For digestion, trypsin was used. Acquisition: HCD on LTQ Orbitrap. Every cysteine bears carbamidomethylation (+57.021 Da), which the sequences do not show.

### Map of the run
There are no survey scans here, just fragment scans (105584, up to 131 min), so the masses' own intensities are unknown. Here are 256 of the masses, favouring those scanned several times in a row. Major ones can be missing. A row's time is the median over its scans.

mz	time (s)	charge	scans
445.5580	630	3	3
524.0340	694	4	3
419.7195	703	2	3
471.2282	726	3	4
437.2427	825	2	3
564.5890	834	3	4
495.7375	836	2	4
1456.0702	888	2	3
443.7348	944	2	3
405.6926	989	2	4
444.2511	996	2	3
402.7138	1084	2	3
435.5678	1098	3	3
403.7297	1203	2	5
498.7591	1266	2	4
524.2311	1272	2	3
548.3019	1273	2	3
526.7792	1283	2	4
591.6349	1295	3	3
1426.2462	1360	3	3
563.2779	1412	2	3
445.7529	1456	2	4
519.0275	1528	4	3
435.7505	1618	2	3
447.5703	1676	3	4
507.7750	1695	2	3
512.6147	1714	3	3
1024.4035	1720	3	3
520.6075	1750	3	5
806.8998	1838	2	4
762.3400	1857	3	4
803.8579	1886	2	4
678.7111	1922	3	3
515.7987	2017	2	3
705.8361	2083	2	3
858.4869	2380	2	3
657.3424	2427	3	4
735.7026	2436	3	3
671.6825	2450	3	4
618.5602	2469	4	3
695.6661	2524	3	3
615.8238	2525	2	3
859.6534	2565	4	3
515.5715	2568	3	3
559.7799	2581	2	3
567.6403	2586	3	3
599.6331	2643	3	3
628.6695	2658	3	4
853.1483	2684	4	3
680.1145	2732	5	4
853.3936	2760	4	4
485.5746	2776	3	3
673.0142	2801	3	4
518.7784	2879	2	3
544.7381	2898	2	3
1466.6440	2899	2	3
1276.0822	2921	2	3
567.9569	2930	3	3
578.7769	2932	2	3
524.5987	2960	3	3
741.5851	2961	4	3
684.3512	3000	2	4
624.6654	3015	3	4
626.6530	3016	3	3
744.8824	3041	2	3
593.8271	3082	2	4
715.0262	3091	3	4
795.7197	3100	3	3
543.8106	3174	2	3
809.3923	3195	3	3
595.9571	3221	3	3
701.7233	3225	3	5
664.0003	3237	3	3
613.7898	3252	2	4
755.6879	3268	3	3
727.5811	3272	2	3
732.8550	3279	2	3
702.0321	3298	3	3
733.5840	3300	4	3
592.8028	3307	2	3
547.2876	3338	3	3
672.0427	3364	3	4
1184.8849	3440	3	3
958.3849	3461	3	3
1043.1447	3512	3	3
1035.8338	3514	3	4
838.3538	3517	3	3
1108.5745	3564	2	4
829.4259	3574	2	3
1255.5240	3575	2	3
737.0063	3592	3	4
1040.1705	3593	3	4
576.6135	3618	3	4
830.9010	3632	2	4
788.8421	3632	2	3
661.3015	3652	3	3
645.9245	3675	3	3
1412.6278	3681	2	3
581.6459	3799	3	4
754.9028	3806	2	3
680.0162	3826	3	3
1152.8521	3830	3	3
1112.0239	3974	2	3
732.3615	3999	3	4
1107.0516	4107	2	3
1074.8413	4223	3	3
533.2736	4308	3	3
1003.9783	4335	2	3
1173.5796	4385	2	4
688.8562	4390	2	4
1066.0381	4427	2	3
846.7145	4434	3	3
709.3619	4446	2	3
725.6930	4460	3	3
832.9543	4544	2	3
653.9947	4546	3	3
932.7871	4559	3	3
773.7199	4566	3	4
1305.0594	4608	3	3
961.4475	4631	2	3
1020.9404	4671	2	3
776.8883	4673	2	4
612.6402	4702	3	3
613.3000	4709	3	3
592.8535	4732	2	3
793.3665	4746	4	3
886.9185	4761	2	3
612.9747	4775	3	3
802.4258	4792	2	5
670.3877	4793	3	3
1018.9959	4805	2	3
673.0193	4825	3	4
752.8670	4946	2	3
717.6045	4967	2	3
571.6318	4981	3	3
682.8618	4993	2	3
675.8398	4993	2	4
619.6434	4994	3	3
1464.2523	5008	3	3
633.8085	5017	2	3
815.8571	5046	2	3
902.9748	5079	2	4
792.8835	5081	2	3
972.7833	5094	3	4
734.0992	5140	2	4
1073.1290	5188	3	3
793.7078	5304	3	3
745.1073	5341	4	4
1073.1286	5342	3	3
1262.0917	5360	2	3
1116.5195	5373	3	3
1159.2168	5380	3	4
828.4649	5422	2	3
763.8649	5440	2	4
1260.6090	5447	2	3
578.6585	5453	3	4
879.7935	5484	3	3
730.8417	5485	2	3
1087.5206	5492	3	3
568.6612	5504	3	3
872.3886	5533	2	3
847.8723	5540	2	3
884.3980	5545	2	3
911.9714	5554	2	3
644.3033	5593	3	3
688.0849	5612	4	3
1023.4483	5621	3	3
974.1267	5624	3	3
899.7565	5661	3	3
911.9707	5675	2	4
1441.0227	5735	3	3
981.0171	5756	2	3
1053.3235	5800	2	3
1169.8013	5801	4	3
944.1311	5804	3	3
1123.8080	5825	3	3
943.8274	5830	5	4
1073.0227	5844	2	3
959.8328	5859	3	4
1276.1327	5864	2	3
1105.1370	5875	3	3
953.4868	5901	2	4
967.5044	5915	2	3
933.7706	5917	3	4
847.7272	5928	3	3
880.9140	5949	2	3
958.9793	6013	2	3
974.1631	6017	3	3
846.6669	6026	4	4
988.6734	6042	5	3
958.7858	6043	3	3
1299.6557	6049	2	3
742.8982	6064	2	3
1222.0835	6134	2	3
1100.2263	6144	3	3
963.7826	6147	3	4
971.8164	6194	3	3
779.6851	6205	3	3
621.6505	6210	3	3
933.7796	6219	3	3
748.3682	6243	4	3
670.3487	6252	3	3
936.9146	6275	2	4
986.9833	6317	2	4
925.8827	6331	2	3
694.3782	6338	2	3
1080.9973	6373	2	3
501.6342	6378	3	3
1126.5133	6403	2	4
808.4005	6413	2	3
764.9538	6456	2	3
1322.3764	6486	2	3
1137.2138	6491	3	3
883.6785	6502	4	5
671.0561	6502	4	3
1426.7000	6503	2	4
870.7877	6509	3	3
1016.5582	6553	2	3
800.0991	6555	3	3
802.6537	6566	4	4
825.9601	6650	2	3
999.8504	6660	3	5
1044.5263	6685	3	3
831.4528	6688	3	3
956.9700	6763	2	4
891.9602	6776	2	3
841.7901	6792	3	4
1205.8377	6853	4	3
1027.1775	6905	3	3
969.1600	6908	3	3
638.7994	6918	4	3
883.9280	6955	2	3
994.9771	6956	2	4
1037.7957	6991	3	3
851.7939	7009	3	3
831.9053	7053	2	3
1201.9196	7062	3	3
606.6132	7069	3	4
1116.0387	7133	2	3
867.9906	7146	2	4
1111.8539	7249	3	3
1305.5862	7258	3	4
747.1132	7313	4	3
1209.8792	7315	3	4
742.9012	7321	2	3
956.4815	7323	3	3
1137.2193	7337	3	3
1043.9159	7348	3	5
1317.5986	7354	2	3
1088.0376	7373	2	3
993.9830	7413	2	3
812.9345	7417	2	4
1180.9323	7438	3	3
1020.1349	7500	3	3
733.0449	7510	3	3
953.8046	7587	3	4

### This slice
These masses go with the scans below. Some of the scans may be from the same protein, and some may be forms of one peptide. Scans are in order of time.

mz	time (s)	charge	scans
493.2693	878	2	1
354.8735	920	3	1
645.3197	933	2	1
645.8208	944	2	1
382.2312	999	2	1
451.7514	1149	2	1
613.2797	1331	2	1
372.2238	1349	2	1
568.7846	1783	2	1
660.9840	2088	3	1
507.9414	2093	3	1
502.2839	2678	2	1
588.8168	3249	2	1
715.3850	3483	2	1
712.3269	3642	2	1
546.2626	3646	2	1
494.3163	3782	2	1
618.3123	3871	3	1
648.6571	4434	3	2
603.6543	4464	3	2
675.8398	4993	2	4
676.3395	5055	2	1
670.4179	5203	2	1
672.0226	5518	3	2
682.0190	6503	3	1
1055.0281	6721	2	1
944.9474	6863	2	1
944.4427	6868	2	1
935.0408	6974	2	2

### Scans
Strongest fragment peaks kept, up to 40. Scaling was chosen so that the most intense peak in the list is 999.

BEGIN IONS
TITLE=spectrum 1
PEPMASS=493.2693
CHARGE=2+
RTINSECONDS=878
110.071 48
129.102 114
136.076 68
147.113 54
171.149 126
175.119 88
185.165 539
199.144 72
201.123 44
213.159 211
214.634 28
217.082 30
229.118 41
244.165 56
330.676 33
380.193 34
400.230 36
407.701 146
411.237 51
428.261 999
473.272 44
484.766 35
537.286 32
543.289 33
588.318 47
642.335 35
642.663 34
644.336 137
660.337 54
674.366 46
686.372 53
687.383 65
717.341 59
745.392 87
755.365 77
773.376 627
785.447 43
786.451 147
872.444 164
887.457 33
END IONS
Candidate: IVETDPGVR - secure, 99%
Marked peaks:
y1: 175.119
a2: 185.165
internal VE-CO: 201.123
b2: 213.159
y4++: 214.634
internal TD: 217.082
internal VE: 229.118
y4-NH3: 411.237
y4: 428.261
y5: 543.289
y6: 644.336
y7-H2O: 755.365
y7: 773.376
y8: 872.444

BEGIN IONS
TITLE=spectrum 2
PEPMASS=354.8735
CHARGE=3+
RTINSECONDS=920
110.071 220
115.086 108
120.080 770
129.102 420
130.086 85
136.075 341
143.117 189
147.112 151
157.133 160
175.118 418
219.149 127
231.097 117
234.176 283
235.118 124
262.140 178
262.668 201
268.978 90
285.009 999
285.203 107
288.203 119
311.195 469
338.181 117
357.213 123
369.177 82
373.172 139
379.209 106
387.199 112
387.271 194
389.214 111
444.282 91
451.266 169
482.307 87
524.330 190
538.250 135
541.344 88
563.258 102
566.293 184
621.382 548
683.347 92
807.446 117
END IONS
Candidate: LAAGEPHVIR - secure, 99%
Marked peaks:
imm H: 110.071
a2: 157.133
y1: 175.118
y4++: 262.668
y2: 288.203
y5++: 311.195
y3: 387.271
y4: 524.330
y5: 621.382
y7: 807.446

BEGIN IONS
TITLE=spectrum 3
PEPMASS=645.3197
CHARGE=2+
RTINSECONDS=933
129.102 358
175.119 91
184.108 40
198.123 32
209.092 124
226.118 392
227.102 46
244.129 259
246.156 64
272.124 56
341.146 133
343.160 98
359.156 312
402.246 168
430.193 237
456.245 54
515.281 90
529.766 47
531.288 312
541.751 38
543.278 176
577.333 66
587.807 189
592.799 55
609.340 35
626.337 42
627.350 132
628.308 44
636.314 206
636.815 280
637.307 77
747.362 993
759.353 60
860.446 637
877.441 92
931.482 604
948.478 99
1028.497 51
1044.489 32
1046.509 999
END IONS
Candidate: DKDALTDEGVAR - secure, 99%
Marked peaks:
y1: 175.119
b2-H2O: 226.118
b2-NH3: 227.102
b2: 244.129
y2: 246.156
b3-H2O: 341.146
b3: 359.156
y4: 402.246
b4: 430.193
a5: 515.281
y5: 531.288
b5: 543.278
y11++: 587.807
y6-H2O: 628.308
precursor-H2O++: 636.314
precursor-H2O++ M+1: 636.815
y7: 747.362
b7: 759.353
y8: 860.446
y9: 931.482
y10-H2O: 1028.497
b10: 1044.489
y10: 1046.509

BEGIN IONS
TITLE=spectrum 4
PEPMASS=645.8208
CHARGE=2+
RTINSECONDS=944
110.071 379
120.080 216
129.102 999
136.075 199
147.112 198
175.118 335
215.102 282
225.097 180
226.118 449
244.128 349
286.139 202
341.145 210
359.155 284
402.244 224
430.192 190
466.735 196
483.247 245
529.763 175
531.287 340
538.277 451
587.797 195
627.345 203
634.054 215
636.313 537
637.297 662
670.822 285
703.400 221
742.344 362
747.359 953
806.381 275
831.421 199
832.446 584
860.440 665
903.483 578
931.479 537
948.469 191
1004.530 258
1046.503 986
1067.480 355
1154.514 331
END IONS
Candidate: DKDALTDEGVAR as its M+1 isotope - secure, 99%
Marked peaks:
y1: 175.118
b2-H2O: 226.118
b2: 244.128
internal EGV: 286.139
b3-H2O: 341.145
b3: 359.155
y4: 402.244
b4: 430.192
y5: 531.287
y11++: 587.797
precursor-H2O++: 636.313
y7: 747.359
y8: 860.440
y9: 931.479
y10: 1046.503

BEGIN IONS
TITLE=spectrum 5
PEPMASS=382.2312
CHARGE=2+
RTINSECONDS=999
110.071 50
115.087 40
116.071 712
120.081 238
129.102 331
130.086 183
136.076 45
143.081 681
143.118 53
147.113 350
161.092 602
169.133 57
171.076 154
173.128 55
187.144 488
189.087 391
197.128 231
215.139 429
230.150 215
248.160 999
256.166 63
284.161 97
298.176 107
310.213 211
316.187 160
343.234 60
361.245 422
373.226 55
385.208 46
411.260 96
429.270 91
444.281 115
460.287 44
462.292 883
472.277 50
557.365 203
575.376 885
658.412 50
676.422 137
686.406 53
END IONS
Candidate: STLTTLK - probable, 95%; STLTLTK - outside chance, 5%
Marked peaks (best match):
y1-H2O: 129.102
y1-NH3: 130.086
y1: 147.113
a2: 161.092
b2-H2O: 171.076
internal TL-CO: 187.144
b2: 189.087
internal TL-H2O: 197.128
internal TL: 215.139
b3-H2O: 284.161
internal TLT-H2O: 298.176
internal TLT: 316.187
y3-H2O: 343.234
y3: 361.245
precursor-H2O++: 373.226
b4-H2O: 385.208
internal LTTL: 429.270
y4-H2O: 444.281
y4: 462.292
y5-H2O: 557.365
y5: 575.376
y6-H2O: 658.412
y6: 676.422

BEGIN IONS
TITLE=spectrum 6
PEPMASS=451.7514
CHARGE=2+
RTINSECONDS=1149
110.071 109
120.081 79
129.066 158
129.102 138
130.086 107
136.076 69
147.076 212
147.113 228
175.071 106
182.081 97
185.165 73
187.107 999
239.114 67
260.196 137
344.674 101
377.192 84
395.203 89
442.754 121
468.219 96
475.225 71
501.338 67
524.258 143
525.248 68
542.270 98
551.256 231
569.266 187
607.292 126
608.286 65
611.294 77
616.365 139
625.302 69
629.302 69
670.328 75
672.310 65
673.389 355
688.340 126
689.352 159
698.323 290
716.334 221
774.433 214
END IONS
Candidate: GATGENLLK - secure, 99%
Marked peaks:
b2: 129.066
y1-H2O: 129.102
y1-NH3: 130.086
y1: 147.113
y2: 260.196
y5: 616.365
y6: 673.389
y7: 774.433

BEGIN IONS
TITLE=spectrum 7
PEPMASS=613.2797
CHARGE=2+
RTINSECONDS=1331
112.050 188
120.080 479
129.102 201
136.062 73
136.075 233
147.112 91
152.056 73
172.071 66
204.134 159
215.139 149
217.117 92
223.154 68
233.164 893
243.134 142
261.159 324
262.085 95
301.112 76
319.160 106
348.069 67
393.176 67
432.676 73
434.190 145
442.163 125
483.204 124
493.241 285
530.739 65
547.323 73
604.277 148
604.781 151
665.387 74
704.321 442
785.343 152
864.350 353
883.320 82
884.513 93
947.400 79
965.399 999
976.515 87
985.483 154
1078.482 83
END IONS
Candidate: FLTCGNVDDGK - secure, 99%
Marked peaks:
imm F: 120.080
y1-H2O: 129.102
y1: 147.112
internal GN: 172.071
y2: 204.134
internal LT: 215.139
a2: 233.164
b2: 261.159
internal TC: 262.085
y3: 319.160
y8++: 432.676
y4: 434.190
y9++: 483.204
y10-H2O++: 530.739
precursor-H2O++: 604.277
precursor-H2O++ M+1: 604.781
y7: 704.321
y8: 864.350
y9: 965.399
y10: 1078.482

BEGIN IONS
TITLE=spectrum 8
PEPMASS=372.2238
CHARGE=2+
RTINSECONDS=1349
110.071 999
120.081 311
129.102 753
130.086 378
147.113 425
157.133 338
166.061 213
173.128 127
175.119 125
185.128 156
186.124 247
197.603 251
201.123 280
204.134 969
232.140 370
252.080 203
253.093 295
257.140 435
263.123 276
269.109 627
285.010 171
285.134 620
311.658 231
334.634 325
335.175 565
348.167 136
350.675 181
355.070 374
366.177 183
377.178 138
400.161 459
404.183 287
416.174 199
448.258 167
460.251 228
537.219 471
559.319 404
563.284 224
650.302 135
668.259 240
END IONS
Candidate: ALVLDGR - favoured, 75%
Marked peaks:
a2: 157.133
y1: 175.119
b2: 185.128
y2: 232.140
y4: 460.251
y5: 559.319

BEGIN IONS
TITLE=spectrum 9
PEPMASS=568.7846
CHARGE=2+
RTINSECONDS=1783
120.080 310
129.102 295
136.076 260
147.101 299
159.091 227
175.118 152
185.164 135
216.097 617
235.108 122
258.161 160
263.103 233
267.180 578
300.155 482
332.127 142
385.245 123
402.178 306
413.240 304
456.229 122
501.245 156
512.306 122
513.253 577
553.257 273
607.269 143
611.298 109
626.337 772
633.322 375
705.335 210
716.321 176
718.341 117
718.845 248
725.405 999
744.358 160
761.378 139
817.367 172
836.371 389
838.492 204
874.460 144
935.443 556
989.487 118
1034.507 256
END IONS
Candidate: FDLQGESVNK - probable, 90%
Marked peaks:
imm F: 120.080
y1-H2O: 129.102
a2: 235.108
b2: 263.103
y6: 633.322
y7-NH3: 744.358
y7: 761.378
y8: 874.460
y9: 989.487

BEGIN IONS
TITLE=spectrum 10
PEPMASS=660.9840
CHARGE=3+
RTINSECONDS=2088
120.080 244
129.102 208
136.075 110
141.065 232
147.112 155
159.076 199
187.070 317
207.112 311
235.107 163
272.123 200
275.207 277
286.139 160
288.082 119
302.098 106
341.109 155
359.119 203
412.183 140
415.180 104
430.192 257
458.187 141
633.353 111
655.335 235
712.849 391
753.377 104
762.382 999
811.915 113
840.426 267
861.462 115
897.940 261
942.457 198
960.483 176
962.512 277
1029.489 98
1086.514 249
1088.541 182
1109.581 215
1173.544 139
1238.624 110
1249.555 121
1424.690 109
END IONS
Candidate: ADDGVVDAEFTEVKDDKK - secure, 99%
Marked peaks:
imm F: 120.080
y1-H2O: 129.102
y1: 147.112
a2: 159.076
b2: 187.070
internal DGV: 272.123
y2: 275.207
internal VDA: 286.139
internal DDG: 288.082
b3: 302.098
b4-H2O: 341.109
b4: 359.119
internal VDAE: 415.180
a5: 430.192
b5: 458.187
y5: 633.353
y11++: 655.335
y12++: 712.849
y13-H2O++: 753.377
y13++: 762.382
y14++: 811.915
y15++: 840.426
y7: 861.462
y16++: 897.940
y8: 962.512
y9: 1109.581
y10: 1238.624
y12: 1424.690

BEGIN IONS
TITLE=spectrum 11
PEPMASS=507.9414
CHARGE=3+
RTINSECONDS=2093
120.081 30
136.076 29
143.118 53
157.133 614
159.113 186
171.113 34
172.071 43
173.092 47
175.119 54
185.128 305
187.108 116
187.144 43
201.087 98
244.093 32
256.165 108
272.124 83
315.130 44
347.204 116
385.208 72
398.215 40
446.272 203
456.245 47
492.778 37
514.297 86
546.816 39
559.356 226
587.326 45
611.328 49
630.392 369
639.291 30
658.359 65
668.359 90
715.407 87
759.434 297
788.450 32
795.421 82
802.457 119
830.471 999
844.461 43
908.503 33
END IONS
Candidate: SVNEALLHAGIQNR - secure, 99%
Marked peaks:
a2: 159.113
y1: 175.119
b2: 187.108
y7++: 398.215
y10++: 546.816
y5: 587.326
y6: 658.359
y12++: 668.359
y7: 795.421
y8: 908.503

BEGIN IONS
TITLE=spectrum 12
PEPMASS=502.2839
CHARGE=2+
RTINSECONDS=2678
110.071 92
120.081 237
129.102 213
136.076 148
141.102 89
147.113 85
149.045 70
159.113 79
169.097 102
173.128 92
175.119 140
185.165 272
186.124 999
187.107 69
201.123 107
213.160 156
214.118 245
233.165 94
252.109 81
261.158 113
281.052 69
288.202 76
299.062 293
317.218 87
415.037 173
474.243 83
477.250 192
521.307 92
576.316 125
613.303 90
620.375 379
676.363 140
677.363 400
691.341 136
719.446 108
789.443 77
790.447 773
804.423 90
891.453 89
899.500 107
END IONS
Candidate: NVLTVCLGK - secure, 99%
Marked peaks:
y1-H2O: 129.102
y1: 147.113
internal TV-CO: 173.128
internal VL-CO: 185.165
a2: 186.124
y2-NH3: 187.107
internal TV: 201.123
internal VL: 213.160
b2: 214.118
y3: 317.218
y4: 477.250
y5: 576.316
y6: 677.363
y7: 790.447

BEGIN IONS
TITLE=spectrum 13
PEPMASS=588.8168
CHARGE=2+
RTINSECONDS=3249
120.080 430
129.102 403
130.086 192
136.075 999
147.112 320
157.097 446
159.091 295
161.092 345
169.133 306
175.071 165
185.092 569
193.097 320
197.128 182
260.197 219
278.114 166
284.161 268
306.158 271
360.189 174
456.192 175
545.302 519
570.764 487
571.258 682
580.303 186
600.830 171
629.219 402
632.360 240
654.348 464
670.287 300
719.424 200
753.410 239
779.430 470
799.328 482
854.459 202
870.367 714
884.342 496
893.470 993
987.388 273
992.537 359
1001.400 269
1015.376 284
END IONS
Candidate: SPVNFSDVALK - secure, 99%
Marked peaks:
imm F: 120.080
y1-H2O: 129.102
y1-NH3: 130.086
y1: 147.112
a2: 157.097
b2: 185.092
y2: 260.197
b3: 284.161
y10++: 545.302
precursor-NH3++: 580.303
y6: 632.360
y7: 779.430
y8: 893.470
y9: 992.537

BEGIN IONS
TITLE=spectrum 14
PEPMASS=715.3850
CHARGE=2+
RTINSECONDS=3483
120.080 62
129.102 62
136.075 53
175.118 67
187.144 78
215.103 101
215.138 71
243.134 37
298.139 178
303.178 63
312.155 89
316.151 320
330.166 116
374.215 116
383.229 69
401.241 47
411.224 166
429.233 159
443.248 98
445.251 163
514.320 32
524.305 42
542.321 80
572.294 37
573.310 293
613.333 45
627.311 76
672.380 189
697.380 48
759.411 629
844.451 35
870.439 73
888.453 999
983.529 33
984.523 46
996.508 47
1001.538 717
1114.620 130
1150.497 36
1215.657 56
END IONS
Candidate: VDTLLESVQAAQR - secure, 99%
Marked peaks:
y1: 175.118
internal TL-CO: 187.144
b2: 215.103
internal TL: 215.138
internal LE: 243.134
b3-H2O: 298.139
y2: 303.178
internal DTL-H2O: 312.155
b3: 316.151
internal DTL: 330.166
y3: 374.215
a4: 401.241
b4-H2O: 411.224
b4: 429.233
internal DTLL: 443.248
y4: 445.251
a5: 514.320
b5-H2O: 524.305
b5: 542.321
y5: 573.310
y6: 672.380
y7: 759.411
y8-H2O: 870.439
y8: 888.453
y9-H2O: 983.529
y9: 1001.538
y10: 1114.620

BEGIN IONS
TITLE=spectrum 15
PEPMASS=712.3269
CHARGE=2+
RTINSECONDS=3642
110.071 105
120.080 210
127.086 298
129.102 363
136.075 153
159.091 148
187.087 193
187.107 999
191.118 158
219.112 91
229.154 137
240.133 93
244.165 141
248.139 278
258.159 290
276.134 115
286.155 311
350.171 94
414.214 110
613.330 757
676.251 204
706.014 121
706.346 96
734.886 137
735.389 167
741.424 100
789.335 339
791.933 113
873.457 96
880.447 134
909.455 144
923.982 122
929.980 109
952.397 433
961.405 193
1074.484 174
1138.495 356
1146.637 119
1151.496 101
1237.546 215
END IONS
Candidate: VWTNCYHLYPA - favoured, 70%
Marked peaks:
imm H: 110.071
imm Y: 136.075
imm W: 159.091
y2: 187.107
a2: 258.159
b2: 286.155
y3: 350.171
internal YHL: 414.214
b7: 961.405
b8: 1074.484
y9: 1138.495
b9: 1237.546

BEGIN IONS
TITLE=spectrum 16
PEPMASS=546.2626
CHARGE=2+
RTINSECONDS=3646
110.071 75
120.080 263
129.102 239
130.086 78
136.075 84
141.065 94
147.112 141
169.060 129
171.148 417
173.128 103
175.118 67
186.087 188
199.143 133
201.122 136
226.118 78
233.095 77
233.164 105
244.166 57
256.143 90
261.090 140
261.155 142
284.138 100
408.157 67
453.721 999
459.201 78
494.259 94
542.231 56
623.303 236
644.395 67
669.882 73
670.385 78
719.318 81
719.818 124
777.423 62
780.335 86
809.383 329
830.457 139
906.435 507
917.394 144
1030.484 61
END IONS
Candidate: ANPWEEFAK - secure, 99%
Marked peaks:
imm F: 120.080
y1-H2O: 129.102
y1-NH3: 130.086
y1: 147.112
b2-NH3: 169.060
b2: 186.087
y2-NH3: 201.122
internal PW-CO: 256.143
internal PW: 284.138
y7++: 453.721
y4: 494.259
y5: 623.303
y6: 809.383
y7: 906.435

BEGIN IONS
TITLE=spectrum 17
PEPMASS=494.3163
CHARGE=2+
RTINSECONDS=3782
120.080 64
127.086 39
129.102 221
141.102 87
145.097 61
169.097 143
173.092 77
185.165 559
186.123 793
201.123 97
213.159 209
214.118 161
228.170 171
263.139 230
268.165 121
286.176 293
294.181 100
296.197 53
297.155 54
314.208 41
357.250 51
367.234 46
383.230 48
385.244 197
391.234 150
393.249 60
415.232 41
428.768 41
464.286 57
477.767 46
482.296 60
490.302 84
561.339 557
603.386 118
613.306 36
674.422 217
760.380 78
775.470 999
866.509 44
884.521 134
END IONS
Candidate: LVTAIVKPF - secure, 99%
Marked peaks:
imm F: 120.080
internal TA-CO: 145.097
internal TA: 173.092
a2: 185.165
internal VT: 201.123
b2: 213.159
internal VK: 228.170
y2: 263.139
internal TAI-H2O: 268.165
internal TAI: 286.176
b3-H2O: 296.197
b3: 314.208
a4: 357.250
b4-H2O: 367.234
b4: 385.244
y3: 391.234
y8-H2O++: 428.768
y4: 490.302
y5: 603.386
y6: 674.422
y7: 775.470

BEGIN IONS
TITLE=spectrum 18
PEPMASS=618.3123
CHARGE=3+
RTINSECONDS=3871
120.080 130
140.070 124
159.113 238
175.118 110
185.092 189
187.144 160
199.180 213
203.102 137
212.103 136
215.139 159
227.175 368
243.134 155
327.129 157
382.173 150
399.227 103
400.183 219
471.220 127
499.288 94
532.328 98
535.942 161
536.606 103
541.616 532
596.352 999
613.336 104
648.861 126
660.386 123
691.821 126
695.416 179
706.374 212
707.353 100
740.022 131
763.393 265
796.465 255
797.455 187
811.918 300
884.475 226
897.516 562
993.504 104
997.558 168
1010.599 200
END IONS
Candidate: ETPNDAEVISHQLMLR - secure, 99%
Marked peaks:
y1: 175.118
a2: 203.102
internal PND: 327.129
y6++: 399.227
y8++: 499.288
y4: 532.328
y14+++: 541.616
y10++: 613.336
y11++: 648.861
y5: 660.386
y12++: 706.374
y13++: 763.393
y6: 797.455
y14++: 811.918
y7: 884.475
y8: 997.558

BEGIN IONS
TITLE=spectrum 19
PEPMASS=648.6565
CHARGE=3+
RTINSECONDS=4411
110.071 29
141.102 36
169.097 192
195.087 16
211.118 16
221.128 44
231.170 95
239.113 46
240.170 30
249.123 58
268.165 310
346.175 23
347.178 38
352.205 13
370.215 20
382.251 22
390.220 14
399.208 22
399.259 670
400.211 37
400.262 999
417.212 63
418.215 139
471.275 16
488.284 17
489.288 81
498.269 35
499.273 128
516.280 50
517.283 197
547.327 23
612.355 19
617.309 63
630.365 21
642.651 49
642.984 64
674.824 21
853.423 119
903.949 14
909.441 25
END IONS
Candidate: HTPFLN(deam)GYRPQFYFR - uncertain, 60%
Marked peaks:
imm H: 110.071
a2: 211.118
b2: 239.113
y9++: 617.309
precursor-H2O+++: 642.651
precursor-NH3+++: 642.984
y10++: 674.824
y13++: 853.423
y14++: 903.949

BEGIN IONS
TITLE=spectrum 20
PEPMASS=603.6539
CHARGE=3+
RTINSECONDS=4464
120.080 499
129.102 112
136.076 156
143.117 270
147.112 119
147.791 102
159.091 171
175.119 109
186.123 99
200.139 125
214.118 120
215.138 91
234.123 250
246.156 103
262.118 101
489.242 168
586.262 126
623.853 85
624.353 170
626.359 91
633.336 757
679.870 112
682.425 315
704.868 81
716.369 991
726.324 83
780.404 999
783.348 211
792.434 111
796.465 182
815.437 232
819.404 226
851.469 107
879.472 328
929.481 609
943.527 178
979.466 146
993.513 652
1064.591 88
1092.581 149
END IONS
Candidate: RVVYDFVNVINNEAR as its M+1 isotope - secure, 99%
Marked peaks:
b2-NH3++: 120.080
imm Y: 136.076
y1: 175.119
internal VN-CO: 186.123
internal VN: 214.118
y2: 246.156
y4: 489.242
y5-NH3: 586.262
b5: 633.336
y6: 716.369
b6: 780.404
y7: 815.437
b7: 879.472
y8: 929.481
b8: 993.513
a9: 1064.591
b9: 1092.581

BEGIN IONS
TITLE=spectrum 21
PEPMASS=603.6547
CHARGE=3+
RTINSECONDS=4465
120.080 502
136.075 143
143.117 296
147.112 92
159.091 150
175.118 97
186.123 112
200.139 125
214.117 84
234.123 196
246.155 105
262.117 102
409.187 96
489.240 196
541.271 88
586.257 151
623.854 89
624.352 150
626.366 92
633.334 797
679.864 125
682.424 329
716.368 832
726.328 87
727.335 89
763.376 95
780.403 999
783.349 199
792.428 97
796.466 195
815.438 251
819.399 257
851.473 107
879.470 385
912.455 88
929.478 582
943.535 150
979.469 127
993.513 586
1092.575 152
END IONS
Candidate: RVVYDFVNVINNEAR as its M+1 isotope - secure, 99%
Marked peaks:
b2-NH3++: 120.080
imm Y: 136.075
y1: 175.118
internal VN-CO: 186.123
internal VN: 214.117
y2: 246.155
y4: 489.240
y5-NH3: 586.257
b5: 633.334
y6: 716.368
b6-NH3: 763.376
b6: 780.403
y7: 815.438
a7: 851.473
b7: 879.470
y8-NH3: 912.455
y8: 929.478
b8: 993.513
b9: 1092.575

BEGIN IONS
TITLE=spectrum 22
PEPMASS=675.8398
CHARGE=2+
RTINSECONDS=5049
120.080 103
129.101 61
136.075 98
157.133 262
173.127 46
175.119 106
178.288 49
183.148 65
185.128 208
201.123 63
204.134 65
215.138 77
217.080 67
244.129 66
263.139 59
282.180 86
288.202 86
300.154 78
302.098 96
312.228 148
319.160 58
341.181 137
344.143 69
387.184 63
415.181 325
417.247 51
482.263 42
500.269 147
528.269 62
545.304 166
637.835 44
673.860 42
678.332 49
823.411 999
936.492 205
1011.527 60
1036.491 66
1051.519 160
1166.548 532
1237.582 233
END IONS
Candidate: LADDIFMQELR - secure, 99%
Marked peaks:
imm F: 120.080
a2: 157.133
y1: 175.119
b2: 185.128
y2: 288.202
b3: 300.154
internal ADD: 302.098
internal DDI: 344.143
a4: 387.184
b4: 415.181
y3: 417.247
a5: 500.269
b5: 528.269
y4: 545.304
y6: 823.411
y7: 936.492
y8: 1051.519
y9: 1166.548
y10: 1237.582

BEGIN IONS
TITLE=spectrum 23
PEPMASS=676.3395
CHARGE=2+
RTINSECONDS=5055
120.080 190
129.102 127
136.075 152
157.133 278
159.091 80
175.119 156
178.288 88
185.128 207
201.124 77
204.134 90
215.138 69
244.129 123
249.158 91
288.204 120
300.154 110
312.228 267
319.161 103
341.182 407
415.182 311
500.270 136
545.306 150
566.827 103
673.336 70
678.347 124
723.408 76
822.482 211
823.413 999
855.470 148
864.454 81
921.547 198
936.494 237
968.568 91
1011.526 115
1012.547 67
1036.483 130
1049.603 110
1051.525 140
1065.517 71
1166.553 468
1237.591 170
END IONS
Candidate: LADDIFMQELR as its M+1 isotope - secure, 99%
Marked peaks:
imm F: 120.080
a2: 157.133
y1: 175.119
b2: 185.128
y2: 288.204
b3: 300.154
b4: 415.182
y4: 545.306
y6: 823.413
y7: 936.494
y8: 1051.525
y9: 1166.553
y10: 1237.591

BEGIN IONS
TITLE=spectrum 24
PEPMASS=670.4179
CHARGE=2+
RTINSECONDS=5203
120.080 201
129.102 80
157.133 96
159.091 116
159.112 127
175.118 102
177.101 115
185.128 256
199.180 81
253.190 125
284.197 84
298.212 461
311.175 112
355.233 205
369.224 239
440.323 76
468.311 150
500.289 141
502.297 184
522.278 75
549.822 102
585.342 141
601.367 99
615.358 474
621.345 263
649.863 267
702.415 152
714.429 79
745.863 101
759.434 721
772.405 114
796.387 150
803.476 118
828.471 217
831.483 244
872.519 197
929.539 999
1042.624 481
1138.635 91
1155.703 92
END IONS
Candidate: LAILGLGTVGGGALK - secure, 99%
Marked peaks:
y1-H2O: 129.102
a2: 157.133
b2: 185.128
internal ILG: 284.197
b3: 298.212
internal AILG: 355.233
a5: 440.323
b5: 468.311
y6: 502.297
y7: 601.367
y8: 702.415
y9: 759.434
y10: 872.519
y11: 929.539
y12: 1042.624
y13: 1155.703

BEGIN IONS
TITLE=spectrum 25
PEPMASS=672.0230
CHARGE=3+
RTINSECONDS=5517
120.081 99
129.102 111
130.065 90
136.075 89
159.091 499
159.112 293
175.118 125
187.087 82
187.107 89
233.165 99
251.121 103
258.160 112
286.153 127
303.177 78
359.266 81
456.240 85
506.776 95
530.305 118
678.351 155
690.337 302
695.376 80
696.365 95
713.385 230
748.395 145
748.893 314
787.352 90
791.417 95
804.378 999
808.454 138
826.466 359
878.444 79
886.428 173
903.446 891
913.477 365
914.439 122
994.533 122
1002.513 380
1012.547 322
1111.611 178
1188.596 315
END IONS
Candidate: EKLDNLIWVVNCNLQR - secure, 99%
Marked peaks:
imm W: 159.091
y1: 175.118
y2-NH3: 286.153
y2: 303.177
b8++: 506.776
y4: 530.305
y5: 690.337
b6-H2O: 695.376
b6-NH3: 696.365
b6: 713.385
y6-NH3: 787.352
y6: 804.378
b7-H2O: 808.454
b7: 826.466
y7-NH3: 886.428
y7: 903.446
b8-H2O: 994.533
y8: 1002.513
b8: 1012.547
b9: 1111.611
y9: 1188.596

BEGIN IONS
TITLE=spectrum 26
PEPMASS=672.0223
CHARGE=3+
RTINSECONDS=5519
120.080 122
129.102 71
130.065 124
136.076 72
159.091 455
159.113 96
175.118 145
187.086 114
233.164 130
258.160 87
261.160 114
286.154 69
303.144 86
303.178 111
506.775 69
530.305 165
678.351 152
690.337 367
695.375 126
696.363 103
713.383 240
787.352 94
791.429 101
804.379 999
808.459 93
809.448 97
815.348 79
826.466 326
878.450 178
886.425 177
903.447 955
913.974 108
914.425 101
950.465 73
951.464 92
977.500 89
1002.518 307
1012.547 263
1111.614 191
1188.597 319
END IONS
The same precursor as scan 25 and at about the same time. Shared peaks include scan 25's y1, y2, y4, y5, y6, y7, y8 and y9.
Candidate: EKLDNLIWVVNCNLQR - secure, 99%
Marked peaks:
imm W: 159.091
y1: 175.118
y2-NH3: 286.154
y2: 303.178
b8++: 506.775
y4: 530.305
y5: 690.337
b6-H2O: 695.375
b6-NH3: 696.363
b6: 713.383
y6-NH3: 787.352
y6: 804.379
b7-H2O: 808.459
b7-NH3: 809.448
b7: 826.466
y7-NH3: 886.425
y7: 903.447
y8: 1002.518
b8: 1012.547
b9: 1111.614
y9: 1188.597

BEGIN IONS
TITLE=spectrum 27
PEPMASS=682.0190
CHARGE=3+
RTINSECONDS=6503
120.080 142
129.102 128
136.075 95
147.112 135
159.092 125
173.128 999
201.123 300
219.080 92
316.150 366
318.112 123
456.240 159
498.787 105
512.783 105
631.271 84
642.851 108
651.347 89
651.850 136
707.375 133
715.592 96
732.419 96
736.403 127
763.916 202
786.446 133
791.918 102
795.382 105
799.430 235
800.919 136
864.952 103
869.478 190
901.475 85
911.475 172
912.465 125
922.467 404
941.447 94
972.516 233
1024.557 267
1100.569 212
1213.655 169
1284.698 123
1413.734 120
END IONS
Candidate: SLDMALEALQADHEFLLK - secure, 99%
Marked peaks:
imm F: 120.080
y1-H2O: 129.102
y1: 147.112
a2: 173.128
b2: 201.123
b3: 316.150
internal DMA: 318.112
y11++: 642.851
y12++: 707.375
y13++: 763.916
y6: 786.446
y14++: 799.430
y15++: 864.952
y7: 901.475
y16++: 922.467
y8: 972.516
y9: 1100.569
y10: 1213.655
y11: 1284.698
y12: 1413.734

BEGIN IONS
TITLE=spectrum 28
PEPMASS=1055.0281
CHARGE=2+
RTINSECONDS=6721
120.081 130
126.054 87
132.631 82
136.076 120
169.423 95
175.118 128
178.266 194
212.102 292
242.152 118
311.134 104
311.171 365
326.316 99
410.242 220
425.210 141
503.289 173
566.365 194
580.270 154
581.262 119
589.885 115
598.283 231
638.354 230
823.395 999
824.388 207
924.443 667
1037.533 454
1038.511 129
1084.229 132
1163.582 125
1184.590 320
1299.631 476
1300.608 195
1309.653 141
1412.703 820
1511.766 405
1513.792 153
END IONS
Candidate: SEAPNVVLDFLTPSDVSYR - secure, 99%
Marked peaks:
imm F: 120.081
imm Y: 136.076
y1: 175.118
internal PN: 212.102
internal PNV: 311.171
internal PNVV: 410.242
y3: 425.210
b6-H2O: 580.270
b6-NH3: 581.262
b6: 598.283
internal PNVVLD: 638.354
y7: 823.395
y8: 924.443
y9: 1037.533
y10: 1184.590
y11: 1299.631
y12: 1412.703
y13: 1511.766

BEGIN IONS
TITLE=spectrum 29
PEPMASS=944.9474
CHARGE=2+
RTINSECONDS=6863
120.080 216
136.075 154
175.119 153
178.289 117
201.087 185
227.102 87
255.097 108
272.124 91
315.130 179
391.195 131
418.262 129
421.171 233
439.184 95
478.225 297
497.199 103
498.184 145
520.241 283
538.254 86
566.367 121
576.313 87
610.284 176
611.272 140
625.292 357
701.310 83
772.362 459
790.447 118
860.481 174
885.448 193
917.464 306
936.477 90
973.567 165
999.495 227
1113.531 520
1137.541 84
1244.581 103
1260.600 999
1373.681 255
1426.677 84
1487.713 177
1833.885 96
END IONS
Candidate: EAAENLFNNLFFSSER as its M+1 isotope - secure, 99%
Marked peaks:
imm F: 120.080
y1: 175.119
b2: 201.087
b3: 272.124
internal AEN: 315.130
y3: 391.195
y4: 478.225
b5-H2O: 497.199
b5-NH3: 498.184
b6-H2O: 610.284
b6-NH3: 611.272
y5: 625.292
y6: 772.362
y7: 885.448
y8: 999.495
y9: 1113.531
y10: 1260.600
y11: 1373.681
y12: 1487.713

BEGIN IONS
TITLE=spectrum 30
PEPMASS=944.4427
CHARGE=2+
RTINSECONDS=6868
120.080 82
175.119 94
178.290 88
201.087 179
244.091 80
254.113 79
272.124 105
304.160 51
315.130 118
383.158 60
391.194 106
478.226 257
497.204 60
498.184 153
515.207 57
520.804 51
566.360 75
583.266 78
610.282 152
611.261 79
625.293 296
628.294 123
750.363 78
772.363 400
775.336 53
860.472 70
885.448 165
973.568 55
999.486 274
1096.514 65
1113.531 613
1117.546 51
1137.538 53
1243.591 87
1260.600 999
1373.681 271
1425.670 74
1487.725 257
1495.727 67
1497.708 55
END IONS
Candidate: EAAENLFNNLFFSSER - secure, 99%
Marked peaks:
imm F: 120.080
y1: 175.119
b2: 201.087
internal EN: 244.091
b3-H2O: 254.113
b3: 272.124
y2: 304.160
internal AEN: 315.130
b4-H2O: 383.158
y3: 391.194
y4: 478.226
b5-H2O: 497.204
b5-NH3: 498.184
b5: 515.207
b6-H2O: 610.282
b6-NH3: 611.261
y5: 625.293
b6: 628.294
y6: 772.363
y7: 885.448
y8: 999.486
y9-NH3: 1096.514
y9: 1113.531
y10: 1260.600
y11: 1373.681
y12: 1487.725
b13: 1497.708

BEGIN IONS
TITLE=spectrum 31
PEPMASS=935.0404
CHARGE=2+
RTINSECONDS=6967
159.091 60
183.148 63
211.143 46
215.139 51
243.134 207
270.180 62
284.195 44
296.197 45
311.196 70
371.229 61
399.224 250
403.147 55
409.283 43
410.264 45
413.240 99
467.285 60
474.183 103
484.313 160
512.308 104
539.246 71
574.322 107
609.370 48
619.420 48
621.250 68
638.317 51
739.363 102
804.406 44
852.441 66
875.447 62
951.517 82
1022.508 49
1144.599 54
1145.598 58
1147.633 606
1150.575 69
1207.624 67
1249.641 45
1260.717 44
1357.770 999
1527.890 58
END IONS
Candidate: LEVGLPIPVVITVYNDK - secure, 99%
Marked peaks:
internal LP-CO: 183.148
internal LP: 211.143
a2: 215.139
b2: 243.134
internal VGL: 270.180
internal PVV: 296.197
a4: 371.229
b4: 399.224
internal IPVV: 409.283
a5: 484.313
b5: 512.308
y4: 539.246
y10++: 574.322
b6: 609.370
internal PIPVVI: 619.420
y5: 638.317
y6: 739.363
y7: 852.441
y8: 951.517
y10: 1147.633
y11: 1260.717
y12: 1357.770
y14: 1527.890

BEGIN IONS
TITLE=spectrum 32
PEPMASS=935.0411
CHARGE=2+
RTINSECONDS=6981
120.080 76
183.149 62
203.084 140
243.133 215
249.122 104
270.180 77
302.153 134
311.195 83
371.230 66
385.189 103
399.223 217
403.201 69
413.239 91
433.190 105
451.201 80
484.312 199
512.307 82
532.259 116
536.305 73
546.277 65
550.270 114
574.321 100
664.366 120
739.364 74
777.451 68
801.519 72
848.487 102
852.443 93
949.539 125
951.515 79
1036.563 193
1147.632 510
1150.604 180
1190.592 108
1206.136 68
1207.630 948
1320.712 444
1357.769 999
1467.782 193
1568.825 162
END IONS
Same precursor as scan 31 and at about the same time. Shared peaks include that scan's b4, b5, y6, y7, y8, y10, y10++ and y12.
Candidate: LEVGLPIPVVITVYNDK - probable, 90%
Marked peaks:
b2: 243.133
internal VGL: 270.180
a4: 371.230
b4: 399.223
a5: 484.312
b5: 512.307
y10++: 574.321
y6: 739.364
y7: 852.443
y8: 951.515
y10: 1147.632
y12: 1357.769

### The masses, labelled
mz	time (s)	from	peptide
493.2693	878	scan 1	IVETDPGVR
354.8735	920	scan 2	LAAGEPHVIR
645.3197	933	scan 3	DKDALTDEGVAR
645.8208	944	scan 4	DKDALTDEGVAR as its M+1 isotope
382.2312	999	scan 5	STLTTLK
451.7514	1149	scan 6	GATGENLLK
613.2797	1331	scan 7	FLTCGNVDDGK
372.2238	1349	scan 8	ALVLDGR (uncertain)
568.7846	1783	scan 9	FDLQGESVNK
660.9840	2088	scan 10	ADDGVVDAEFTEVKDDKK
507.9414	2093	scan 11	SVNEALLHAGIQNR
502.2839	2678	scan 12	NVLTVCLGK
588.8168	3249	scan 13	SPVNFSDVALK
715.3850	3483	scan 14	VDTLLESVQAAQR
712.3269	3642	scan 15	VWTNCYHLYPA (uncertain)
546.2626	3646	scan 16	ANPWEEFAK
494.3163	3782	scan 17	LVTAIVKPF
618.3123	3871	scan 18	ETPNDAEVISHQLMLR
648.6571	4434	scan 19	HTPFLN(deam)GYRPQFYFR (uncertain)
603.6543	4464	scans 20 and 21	RVVYDFVNVINNEAR as its M+1 isotope
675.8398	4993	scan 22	LADDIFMQELR
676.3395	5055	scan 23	LADDIFMQELR as its M+1 isotope
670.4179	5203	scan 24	LAILGLGTVGGGALK
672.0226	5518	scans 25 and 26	EKLDNLIWVVNCNLQR
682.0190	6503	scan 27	SLDMALEALQADHEFLLK
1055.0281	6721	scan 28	SEAPNVVLDFLTPSDVSYR
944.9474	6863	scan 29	EAAENLFNNLFFSSER as its M+1 isotope
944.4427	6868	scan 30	EAAENLFNNLFFSSER
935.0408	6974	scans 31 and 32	LEVGLPIPVVITVYNDK